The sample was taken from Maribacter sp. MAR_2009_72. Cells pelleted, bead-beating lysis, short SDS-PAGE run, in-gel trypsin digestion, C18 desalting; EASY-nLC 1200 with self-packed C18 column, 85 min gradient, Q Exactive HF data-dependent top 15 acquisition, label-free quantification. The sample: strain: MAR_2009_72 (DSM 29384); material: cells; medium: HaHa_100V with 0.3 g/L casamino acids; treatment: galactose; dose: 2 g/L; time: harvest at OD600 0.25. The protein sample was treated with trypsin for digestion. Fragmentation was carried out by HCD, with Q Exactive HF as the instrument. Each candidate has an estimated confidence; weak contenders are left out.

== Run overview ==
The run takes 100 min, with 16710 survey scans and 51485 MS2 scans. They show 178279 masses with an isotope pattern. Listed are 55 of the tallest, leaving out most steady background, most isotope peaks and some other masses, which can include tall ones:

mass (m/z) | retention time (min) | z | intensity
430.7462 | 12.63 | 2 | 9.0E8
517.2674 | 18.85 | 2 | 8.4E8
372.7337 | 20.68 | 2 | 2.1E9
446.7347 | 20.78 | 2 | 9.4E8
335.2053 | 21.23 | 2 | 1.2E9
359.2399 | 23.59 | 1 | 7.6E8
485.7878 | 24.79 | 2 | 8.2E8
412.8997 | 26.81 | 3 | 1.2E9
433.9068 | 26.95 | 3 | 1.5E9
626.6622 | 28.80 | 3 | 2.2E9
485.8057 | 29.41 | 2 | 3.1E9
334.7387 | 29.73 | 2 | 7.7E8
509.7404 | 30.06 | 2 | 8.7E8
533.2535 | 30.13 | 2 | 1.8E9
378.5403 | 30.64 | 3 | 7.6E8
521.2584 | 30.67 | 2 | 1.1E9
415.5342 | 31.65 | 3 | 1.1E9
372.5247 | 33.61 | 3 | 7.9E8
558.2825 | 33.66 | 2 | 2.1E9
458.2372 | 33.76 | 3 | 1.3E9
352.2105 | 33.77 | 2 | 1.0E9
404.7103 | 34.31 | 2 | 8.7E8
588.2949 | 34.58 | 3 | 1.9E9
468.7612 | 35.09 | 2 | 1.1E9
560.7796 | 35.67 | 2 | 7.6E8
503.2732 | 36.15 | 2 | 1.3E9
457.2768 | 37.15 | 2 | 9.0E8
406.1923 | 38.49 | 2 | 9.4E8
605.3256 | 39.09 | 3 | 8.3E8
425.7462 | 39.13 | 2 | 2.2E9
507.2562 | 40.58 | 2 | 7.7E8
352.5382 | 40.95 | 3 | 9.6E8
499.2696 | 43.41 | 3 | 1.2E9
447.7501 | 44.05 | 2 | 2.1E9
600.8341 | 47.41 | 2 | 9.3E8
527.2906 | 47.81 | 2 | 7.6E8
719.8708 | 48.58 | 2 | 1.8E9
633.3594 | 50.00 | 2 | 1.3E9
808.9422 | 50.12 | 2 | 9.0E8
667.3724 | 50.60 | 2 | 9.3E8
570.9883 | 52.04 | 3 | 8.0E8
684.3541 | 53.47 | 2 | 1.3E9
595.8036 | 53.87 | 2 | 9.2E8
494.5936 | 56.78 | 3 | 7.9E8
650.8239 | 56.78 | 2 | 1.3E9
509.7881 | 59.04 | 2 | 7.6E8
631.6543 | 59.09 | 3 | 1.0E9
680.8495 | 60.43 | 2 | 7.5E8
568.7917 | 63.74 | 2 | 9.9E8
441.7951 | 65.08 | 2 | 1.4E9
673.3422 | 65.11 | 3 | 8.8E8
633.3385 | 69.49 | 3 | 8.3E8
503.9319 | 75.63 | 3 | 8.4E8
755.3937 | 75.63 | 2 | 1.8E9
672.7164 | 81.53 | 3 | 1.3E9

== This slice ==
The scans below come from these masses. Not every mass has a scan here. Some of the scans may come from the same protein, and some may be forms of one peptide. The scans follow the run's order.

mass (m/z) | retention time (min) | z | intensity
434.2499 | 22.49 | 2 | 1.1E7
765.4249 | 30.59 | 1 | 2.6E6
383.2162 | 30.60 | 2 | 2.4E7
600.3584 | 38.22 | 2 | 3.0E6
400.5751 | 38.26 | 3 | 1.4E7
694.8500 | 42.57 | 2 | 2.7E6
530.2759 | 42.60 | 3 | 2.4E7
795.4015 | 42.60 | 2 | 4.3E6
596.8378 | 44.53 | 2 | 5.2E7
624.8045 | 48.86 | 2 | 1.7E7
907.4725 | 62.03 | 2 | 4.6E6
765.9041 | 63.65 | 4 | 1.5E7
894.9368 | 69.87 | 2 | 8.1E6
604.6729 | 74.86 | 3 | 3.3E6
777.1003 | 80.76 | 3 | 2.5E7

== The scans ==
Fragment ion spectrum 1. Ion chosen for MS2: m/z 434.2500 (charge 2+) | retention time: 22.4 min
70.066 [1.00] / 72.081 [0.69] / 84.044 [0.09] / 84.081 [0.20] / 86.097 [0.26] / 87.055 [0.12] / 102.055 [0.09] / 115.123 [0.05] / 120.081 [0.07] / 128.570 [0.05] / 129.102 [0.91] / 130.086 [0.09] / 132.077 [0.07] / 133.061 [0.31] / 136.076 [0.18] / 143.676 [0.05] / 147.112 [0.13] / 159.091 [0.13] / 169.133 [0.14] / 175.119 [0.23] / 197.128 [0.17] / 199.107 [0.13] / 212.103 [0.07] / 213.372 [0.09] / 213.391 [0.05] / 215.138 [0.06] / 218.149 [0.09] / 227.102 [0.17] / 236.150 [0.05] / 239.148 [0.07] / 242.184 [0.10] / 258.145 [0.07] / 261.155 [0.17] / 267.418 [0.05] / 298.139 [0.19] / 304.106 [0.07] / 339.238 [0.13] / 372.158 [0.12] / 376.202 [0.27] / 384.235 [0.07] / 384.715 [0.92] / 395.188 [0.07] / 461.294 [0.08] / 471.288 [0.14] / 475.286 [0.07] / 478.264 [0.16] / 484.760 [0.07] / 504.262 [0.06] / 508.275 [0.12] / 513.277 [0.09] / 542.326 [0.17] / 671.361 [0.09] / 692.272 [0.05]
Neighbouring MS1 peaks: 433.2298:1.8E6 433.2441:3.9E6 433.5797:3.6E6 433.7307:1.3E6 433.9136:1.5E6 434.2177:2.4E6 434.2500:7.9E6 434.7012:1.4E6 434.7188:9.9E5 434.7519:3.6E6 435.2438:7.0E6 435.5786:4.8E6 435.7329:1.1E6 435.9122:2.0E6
Peaks accounted for: y1 133.061, y2 261.155, y4 471.288, y4^2+ 236.150, y5 542.326, y6 671.361, y7^2+ 384.715, b2 197.128, y7-NH3^2+ 376.202, a2 169.133, internal PE-CO 199.107, internal PE 227.102, internal IK 242.184, internal PEA 298.139, internal PIK 339.238, internal PEAPI 508.275, immonium P 70.066, immonium V 72.081, immonium E-H2O 84.044, immonium K-NH3 84.081, immonium L/I 86.097, immonium N 87.055, immonium E 102.055
Assignment: VPEAPIKN [0.60]; VPEAPLKN [0.25]; something else [0.15]

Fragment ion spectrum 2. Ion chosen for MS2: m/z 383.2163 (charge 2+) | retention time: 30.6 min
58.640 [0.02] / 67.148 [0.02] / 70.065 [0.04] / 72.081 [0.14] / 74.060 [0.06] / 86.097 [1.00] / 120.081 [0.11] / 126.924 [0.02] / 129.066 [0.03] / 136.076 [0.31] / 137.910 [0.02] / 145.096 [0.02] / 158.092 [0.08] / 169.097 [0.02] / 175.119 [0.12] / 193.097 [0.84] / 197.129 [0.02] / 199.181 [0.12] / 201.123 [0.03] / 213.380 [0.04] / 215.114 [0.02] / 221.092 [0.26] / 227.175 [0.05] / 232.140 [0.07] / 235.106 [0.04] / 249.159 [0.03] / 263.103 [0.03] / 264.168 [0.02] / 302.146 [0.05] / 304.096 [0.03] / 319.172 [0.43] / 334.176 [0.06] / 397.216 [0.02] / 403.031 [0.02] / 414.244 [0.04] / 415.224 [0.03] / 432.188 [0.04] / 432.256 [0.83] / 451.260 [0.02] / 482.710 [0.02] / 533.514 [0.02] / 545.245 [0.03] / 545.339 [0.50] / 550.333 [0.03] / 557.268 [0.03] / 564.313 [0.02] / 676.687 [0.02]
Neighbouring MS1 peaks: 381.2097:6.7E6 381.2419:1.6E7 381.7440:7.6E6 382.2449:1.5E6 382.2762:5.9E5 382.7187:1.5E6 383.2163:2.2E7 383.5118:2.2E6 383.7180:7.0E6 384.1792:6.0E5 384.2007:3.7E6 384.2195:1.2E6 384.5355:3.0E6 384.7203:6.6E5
Peaks accounted for: y1 175.119, y2 232.140, y3 319.172, y4 432.256, y5 545.339, b2 221.092, b3 334.176, y1-NH3 158.092, y2-NH3 215.114, y3-NH3 302.146, y4-H2O 414.244, y5-H2O^2+ 264.168, a2 193.097, internal IL-CO 199.181, internal LS 201.123, internal IL 227.175, immonium L/I 86.097, immonium Y 136.076
Assignment: GYILSGR [0.99]

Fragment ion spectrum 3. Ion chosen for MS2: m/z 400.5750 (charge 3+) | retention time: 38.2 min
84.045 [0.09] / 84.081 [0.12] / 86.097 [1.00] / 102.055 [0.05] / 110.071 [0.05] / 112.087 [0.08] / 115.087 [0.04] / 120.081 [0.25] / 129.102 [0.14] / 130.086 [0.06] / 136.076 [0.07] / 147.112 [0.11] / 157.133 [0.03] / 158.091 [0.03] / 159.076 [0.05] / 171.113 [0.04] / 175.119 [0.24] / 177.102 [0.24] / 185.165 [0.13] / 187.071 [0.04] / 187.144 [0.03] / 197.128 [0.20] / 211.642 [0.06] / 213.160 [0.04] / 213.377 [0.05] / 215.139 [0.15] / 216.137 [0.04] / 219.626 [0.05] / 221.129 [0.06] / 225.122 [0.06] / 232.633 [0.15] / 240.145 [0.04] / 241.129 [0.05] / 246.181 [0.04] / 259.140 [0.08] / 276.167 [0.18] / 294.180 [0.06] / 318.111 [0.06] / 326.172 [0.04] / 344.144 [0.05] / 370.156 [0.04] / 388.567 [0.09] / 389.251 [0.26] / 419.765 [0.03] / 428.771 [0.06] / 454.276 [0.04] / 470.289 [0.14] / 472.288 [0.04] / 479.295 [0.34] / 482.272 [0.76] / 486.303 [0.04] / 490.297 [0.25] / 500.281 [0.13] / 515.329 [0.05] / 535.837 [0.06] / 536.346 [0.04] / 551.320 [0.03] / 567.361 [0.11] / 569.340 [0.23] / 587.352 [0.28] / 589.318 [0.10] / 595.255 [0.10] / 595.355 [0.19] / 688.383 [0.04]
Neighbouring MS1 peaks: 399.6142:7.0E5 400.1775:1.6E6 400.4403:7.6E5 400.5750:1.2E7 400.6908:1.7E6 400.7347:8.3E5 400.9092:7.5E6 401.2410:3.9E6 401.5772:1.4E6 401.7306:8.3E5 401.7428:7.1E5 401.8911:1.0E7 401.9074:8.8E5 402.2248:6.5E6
Peaks accounted for: y1 175.119, y2 276.167, y3 389.251, y4 490.297, y5 587.352, y5^2+ 294.180, y7^2+ 428.771, y8^2+ 479.295, y9^2+ 535.837, b4 500.281, y1-NH3 158.091, y2-NH3 259.140, y4-H2O 472.288, y5-H2O 569.340, y7-H2O^2+ 419.765, y8-H2O^2+ 470.289, b2-H2O 225.122, b3-H2O 326.172, b4-H2O 482.272, b5-H2O 595.355, a1 102.055, a2 215.139, immonium E-H2O 84.045, immonium L/I 86.097, immonium R-NH3 112.087
Assignment: ELTRLPTITR [0.99]

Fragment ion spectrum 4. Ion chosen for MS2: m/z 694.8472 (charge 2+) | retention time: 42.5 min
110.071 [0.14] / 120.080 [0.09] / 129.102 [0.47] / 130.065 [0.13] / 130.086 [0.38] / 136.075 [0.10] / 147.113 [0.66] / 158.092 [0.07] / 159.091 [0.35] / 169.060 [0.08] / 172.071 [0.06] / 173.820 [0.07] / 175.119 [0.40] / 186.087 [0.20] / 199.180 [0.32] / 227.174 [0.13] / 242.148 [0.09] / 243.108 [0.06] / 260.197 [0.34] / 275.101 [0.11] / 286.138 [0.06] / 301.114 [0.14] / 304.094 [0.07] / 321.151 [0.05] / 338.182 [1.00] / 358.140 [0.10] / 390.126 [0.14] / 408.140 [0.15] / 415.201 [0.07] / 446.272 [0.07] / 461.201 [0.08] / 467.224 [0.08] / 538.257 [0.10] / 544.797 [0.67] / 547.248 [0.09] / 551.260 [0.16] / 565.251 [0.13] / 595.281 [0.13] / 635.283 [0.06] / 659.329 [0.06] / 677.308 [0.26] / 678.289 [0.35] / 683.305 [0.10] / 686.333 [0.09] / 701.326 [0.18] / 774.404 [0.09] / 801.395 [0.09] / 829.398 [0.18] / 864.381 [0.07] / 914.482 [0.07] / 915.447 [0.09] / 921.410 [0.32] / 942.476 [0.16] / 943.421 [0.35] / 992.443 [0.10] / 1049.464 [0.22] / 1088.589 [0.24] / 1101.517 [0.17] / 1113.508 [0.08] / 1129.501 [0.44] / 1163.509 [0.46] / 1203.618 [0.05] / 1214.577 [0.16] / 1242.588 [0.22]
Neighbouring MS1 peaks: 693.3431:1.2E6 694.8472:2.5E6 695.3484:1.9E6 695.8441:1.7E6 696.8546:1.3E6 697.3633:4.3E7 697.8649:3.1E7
Peaks accounted for: y1 147.113, y2 260.197, y3 446.272, y8 1088.589, y8^2+ 544.797, y9 1203.618, y10^2+ 659.329, b2 186.087, b3 301.114, b6 683.305, b8 943.421, b9 1129.501, b9^2+ 565.251, b10 1242.588, y1-H2O 129.102, y1-NH3 130.086, b2-NH3 169.060, a2 158.092, a9 1101.517, prec-NH3^2+ 686.333, internal PERPYW 829.398, immonium Y 136.075, immonium W 159.091
Assignment: ANDPERPYWIK [0.99]

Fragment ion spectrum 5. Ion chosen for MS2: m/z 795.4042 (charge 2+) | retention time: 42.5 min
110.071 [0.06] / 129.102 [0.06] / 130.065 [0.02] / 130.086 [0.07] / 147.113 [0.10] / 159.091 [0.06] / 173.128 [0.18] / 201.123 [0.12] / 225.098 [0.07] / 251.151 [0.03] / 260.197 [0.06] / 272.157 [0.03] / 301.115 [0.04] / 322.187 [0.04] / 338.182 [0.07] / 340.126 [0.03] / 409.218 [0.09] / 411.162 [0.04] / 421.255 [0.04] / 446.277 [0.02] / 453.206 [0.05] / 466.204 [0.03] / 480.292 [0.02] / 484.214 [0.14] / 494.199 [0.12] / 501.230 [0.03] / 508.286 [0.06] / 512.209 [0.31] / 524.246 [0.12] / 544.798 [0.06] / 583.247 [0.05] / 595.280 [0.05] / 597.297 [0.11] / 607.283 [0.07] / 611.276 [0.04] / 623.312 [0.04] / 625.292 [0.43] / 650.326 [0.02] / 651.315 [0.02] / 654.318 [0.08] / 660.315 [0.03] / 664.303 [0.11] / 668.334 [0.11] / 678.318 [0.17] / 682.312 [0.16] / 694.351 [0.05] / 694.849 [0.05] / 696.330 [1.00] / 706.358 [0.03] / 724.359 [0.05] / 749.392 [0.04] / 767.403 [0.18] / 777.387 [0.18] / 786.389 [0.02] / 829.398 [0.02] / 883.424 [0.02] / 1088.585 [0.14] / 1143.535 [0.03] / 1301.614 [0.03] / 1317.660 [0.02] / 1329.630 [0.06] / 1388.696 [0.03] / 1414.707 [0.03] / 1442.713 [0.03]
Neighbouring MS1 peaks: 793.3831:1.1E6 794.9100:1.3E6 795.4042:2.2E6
Peaks accounted for: y1 147.113, y2 260.197, y3 446.277, y8 1088.585, y8^2+ 544.798, y10 1317.660, y11 1388.696, y11^2+ 694.849, b2 201.123, b3 272.157, b5 501.230, b8 883.424, b10 1143.535, b11 1329.630, b12 1442.713, y1-H2O 129.102, y1-NH3 130.086, y10-H2O^2+ 650.326, a2 173.128, a12 1414.707, prec-NH3^2+ 786.389, internal AND 301.115, internal PERPYW 829.398, immonium W 159.091
Assignment: SIANDPERPYWIK as its M+1 isotope [0.90]

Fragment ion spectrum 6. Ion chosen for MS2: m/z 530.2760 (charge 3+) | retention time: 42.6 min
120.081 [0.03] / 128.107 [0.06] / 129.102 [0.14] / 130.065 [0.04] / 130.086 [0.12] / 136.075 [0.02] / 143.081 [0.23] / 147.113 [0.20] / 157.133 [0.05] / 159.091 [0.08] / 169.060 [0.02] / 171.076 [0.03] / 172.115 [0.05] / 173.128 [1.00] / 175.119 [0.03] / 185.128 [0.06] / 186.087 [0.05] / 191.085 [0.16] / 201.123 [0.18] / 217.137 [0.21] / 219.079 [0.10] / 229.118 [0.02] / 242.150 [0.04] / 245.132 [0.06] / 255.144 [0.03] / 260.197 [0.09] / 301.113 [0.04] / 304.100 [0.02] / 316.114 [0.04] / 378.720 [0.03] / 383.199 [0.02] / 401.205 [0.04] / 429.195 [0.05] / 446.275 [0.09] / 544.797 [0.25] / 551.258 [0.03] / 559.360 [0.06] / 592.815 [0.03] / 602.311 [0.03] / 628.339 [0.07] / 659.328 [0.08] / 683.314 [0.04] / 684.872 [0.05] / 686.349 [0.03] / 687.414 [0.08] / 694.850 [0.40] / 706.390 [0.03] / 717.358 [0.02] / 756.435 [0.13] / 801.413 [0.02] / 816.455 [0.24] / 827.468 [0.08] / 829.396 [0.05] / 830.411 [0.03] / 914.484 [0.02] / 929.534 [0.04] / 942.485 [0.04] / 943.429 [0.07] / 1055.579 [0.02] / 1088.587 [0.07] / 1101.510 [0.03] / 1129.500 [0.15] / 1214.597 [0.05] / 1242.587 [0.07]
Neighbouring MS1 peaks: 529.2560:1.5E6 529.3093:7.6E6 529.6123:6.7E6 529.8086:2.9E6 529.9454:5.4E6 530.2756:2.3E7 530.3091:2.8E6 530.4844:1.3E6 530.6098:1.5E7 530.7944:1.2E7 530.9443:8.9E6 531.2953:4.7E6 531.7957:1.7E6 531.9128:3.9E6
Relative to scan 4, the neutral mass is about 200.13 Da heavier. The two peak together, so the shorter may have broken off the longer in the ion source. The peaks in common include scan 4's y1, y2, y3, y8, y8^2+ and y10^2+.
Peaks accounted for: y1 147.113, y2 260.197, y3 446.275, y5 706.390, y8 1088.587, y8^2+ 544.797, y9^2+ 602.311, y10^2+ 659.328, y11^2+ 694.850, b2 201.123, y1-H2O 129.102, y1-NH3 130.086, a2 173.128, internal IA-CO 157.133, internal IA 185.128, internal AN 186.087, internal AND 301.113, internal PERPYW 829.396, immonium Y 136.075, immonium W 159.091
Assignment: SIANDPERPYWIK [0.99]
Further peaks fit a co-eluting peptide: MIEQIALSR [z=2] - y1 175.119, b2 245.132, b6 686.349, y6 687.414, y7 816.455, y8 929.534

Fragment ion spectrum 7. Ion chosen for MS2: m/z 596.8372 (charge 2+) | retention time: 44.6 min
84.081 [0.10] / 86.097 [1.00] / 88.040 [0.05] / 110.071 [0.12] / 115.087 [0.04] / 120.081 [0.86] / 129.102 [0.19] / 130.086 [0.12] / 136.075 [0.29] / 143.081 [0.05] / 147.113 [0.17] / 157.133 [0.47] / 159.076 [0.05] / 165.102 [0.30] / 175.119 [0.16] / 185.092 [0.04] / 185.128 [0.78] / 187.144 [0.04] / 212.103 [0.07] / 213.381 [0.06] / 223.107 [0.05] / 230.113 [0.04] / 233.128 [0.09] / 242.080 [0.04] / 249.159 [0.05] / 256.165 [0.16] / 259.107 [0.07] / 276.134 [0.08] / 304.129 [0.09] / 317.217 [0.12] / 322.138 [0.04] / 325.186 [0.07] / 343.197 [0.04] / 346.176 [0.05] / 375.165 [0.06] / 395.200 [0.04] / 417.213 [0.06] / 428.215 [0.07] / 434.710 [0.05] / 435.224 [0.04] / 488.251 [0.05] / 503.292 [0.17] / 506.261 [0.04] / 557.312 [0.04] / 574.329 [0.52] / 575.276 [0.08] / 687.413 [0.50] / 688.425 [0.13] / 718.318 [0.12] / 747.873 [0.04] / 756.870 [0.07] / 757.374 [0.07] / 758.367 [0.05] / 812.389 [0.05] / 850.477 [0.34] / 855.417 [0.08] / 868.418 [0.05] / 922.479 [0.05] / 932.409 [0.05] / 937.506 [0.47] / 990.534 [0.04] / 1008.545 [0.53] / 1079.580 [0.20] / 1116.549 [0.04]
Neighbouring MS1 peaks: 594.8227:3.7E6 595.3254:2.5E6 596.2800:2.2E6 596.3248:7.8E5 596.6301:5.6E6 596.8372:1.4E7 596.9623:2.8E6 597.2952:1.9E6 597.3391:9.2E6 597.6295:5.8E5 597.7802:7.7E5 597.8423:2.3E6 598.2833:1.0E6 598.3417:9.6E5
Peaks accounted for: y1 175.119, y4 503.292, y5 574.329, y6 687.413, y7 850.477, y8 937.506, y9 1008.545, y10 1079.580, b2 185.128, b3 256.165, b4 343.197, b5 506.261, y9-H2O 990.534, b4-H2O 325.186, b5-H2O 488.251, a2 157.133, internal AA-CO 115.087, internal AA 143.081, internal AS 159.076, internal AAS-H2O 212.103, internal AAS 230.113, internal ASY-H2O 304.129, internal ASY 322.138, internal ASYL 435.224, immonium L/I 86.097, immonium Y 136.075
Assignment: IAASYLANTLR [0.99]

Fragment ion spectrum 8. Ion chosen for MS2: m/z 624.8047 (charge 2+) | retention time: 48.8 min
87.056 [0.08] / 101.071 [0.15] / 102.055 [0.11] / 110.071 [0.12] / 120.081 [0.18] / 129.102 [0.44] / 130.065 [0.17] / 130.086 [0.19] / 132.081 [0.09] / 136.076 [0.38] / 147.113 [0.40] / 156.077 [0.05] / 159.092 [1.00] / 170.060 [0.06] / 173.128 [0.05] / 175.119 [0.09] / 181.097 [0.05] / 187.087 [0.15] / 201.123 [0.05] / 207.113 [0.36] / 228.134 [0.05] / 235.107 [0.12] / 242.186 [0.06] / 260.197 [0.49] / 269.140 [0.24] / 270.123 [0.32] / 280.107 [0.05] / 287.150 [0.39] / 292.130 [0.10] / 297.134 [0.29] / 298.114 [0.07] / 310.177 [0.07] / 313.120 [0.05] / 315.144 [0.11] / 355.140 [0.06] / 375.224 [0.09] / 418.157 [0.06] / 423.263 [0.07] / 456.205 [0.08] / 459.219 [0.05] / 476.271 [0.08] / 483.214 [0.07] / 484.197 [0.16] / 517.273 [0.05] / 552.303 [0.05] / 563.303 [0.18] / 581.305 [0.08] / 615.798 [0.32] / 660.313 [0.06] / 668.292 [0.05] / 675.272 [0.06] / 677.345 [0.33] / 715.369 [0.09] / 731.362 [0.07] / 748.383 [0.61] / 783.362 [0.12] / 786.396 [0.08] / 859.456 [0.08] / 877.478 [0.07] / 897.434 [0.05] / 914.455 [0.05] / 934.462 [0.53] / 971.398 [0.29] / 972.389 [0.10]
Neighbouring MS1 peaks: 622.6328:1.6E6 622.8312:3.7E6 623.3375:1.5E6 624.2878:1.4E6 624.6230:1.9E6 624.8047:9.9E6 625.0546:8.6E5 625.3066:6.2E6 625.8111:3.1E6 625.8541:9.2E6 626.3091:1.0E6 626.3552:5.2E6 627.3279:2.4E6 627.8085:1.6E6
Peaks accounted for: y1 147.113, y2 260.197, y3 375.224, y4 476.271, y5 563.303, y6 677.345, y7 748.383, y8 934.462, b2 315.144, y1-H2O 129.102, y1-NH3 130.086, y2-H2O 242.186, y6-NH3 660.313, y7-NH3 731.362, y8-NH3^2+ 459.219, b2-H2O 297.134, b3-H2O 483.214, b3-NH3 484.197, b5-H2O 668.292, b8-H2O 971.398, b8-NH3 972.389, a1 101.071, a2 287.150, prec-H2O^2+ 615.798, internal NSTD 418.157, immonium N 87.056, immonium W 159.092
Assignment: QWWANSTDLK [0.99]

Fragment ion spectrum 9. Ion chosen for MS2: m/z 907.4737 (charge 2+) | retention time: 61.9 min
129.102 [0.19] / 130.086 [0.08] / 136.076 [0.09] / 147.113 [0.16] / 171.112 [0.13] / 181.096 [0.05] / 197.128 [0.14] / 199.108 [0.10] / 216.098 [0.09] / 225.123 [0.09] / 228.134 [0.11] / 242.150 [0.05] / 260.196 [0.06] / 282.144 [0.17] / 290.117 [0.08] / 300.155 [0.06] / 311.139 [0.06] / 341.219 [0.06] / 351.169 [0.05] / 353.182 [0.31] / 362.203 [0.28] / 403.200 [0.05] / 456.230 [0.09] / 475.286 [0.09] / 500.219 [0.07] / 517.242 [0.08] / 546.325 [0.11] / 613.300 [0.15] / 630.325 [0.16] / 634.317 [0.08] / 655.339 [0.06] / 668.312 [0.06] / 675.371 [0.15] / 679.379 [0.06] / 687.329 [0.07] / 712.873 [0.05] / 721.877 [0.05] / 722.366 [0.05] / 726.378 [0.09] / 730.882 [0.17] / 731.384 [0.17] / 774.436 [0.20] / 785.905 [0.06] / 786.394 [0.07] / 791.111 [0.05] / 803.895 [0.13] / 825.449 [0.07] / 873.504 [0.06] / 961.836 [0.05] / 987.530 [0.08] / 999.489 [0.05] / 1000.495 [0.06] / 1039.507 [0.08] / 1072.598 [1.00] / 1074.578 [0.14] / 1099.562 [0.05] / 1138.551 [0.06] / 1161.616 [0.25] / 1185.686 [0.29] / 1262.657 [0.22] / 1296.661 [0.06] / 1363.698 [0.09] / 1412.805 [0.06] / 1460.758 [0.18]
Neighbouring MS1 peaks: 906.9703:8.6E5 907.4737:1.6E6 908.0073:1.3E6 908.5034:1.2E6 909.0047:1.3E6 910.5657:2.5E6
Peaks accounted for: no ion series assigned
Assignment: none found
Several fragments fit a peptide of similar m/z: SAMLNIIPASTGAAVAVTK [z=2] - y1 147.113, b3 290.117, b4 403.200, b5 517.242, b6 630.325, y12 1072.598, y13 1185.686, y15 1412.805

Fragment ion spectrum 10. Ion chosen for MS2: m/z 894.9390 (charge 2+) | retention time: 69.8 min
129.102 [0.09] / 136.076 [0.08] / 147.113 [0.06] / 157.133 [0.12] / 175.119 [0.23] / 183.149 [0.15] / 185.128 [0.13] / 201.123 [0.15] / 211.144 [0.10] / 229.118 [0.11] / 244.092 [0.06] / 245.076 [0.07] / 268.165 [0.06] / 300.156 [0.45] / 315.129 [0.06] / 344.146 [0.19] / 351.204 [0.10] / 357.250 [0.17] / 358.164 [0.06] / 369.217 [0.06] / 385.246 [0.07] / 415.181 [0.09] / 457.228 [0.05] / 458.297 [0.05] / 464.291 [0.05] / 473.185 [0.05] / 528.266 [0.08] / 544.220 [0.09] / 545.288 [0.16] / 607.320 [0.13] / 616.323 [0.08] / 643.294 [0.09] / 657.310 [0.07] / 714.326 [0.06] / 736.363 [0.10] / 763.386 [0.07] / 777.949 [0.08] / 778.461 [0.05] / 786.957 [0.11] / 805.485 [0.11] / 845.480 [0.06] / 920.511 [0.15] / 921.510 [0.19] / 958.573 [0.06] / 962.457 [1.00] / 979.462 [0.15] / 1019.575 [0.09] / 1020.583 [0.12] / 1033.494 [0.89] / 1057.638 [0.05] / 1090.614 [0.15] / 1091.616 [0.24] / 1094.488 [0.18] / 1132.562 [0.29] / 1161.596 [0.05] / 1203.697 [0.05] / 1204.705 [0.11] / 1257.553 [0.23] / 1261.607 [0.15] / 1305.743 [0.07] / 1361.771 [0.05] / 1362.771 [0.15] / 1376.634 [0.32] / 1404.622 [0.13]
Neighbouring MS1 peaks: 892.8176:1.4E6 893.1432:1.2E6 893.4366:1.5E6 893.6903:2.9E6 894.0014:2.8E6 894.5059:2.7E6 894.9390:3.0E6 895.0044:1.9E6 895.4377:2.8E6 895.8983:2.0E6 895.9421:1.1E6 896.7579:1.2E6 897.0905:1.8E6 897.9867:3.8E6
Peaks accounted for: y1 175.119, y5 607.320, y6 736.363, y8 962.457, y9 1033.494, y10 1132.562, y11 1261.607, y12 1376.634, b2 185.128, b3 300.156, b5 528.266, b6 657.310, a2 157.133, internal LD-CO 201.123, internal LD 229.118, internal DE 245.076, internal VAP 268.165, internal DID 344.146, internal DEVA 415.181, internal LDID 457.228, internal DIDE 473.185
Assignment: ALDIDEVAPEEGLFDR [0.99]
Further peaks fit a co-eluting peptide: SGAPLGTIAVDSIFTPIK [z=2] - y1 147.113, y3 357.250, y4 458.297, y7 805.485, y8 920.511, y9 1019.575, y10 1090.614, y11 1203.697, y13 1361.771

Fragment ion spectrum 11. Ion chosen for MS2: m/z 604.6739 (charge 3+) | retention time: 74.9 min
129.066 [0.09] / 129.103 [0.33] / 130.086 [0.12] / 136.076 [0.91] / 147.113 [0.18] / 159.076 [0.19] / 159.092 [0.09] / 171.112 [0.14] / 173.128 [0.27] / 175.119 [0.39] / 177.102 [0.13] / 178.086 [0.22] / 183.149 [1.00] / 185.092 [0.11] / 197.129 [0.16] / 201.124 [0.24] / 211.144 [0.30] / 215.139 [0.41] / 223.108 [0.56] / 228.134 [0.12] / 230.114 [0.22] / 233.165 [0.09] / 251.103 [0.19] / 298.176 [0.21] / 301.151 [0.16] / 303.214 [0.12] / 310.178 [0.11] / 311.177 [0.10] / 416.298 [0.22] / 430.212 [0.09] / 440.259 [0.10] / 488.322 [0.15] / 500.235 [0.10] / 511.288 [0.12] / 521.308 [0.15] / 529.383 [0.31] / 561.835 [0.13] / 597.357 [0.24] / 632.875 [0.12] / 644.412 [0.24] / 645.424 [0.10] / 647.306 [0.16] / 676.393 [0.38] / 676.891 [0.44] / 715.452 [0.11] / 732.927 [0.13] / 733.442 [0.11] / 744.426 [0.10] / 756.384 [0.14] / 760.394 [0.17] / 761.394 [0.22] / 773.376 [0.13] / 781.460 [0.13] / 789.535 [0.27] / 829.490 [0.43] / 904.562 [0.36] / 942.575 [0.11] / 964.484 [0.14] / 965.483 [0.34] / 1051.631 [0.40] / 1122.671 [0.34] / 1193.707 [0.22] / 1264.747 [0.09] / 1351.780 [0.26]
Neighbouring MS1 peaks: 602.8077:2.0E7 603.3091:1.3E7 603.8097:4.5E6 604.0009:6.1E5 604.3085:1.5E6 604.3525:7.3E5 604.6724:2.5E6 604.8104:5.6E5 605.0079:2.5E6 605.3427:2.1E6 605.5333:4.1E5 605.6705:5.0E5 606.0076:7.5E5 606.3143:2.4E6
Peaks accounted for: y1 175.119, y2 303.214, y3 416.298, y4 529.383, y6 789.535, y7 904.562, y8 1051.631, y9 1122.671, y9^2+ 561.835, y10 1193.707, y10^2+ 597.357, y11 1264.747, y11^2+ 632.875, y12 1351.780, y12^2+ 676.393, y13^2+ 732.927, y14^2+ 781.460, y14^3+ 521.308, b2 251.103, a2 223.108, internal SA 159.076, internal IS-CO 173.128, internal PI-CO 183.149, internal SP 185.092, internal IS 201.124, internal PI 211.144, internal SAA 230.114, internal SPI 298.176, internal SAAA 301.151, internal PISAAA 511.288, immonium Y 136.076, y12^2+ iso1 676.891
Assignment: YSPISAAAFDLFILKR [0.99]

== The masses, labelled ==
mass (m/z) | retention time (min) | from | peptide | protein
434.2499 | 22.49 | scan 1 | VPEAPIKN (I or L uncertain) | M28 family peptidase (A0ABU7IV13)
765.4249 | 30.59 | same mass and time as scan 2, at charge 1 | GYILSGR | M28 family peptidase (A0ABU7IV13)
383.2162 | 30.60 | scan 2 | GYILSGR | M28 family peptidase (A0ABU7IV13)
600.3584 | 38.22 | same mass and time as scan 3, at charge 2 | ELTRLPTITR | -
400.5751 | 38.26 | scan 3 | ELTRLPTITR | -
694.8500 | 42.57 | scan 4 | ANDPERPYWIK | M28 family peptidase (A0ABU7IV13)
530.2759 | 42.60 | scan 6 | SIANDPERPYWIK | M28 family peptidase (A0ABU7IV13)
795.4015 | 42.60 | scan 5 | SIANDPERPYWIK as its M+1 isotope | M28 family peptidase (A0ABU7IV13)
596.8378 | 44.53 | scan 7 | IAASYLANTLR | M28 family peptidase (A0ABU7IV13)
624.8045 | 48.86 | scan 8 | QWWANSTDLK | -
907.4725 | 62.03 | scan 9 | unknown | -
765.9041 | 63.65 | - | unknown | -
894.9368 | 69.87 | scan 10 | ALDIDEVAPEEGLFDR | M28 family peptidase (A0ABU7IV13)
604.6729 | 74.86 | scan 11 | YSPISAAAFDLFILKR | -
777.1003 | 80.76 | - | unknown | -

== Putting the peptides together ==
- Scans 1, 2, 4, 5, 6, 7 and 10: 6 peptides of M28 family peptidase (V1I91_11975, A0ABU7IV13, Maribacter cobaltidurans). These scans cover residues 58-68, 387-402, 454-473 and 488-495 of its 495 residues.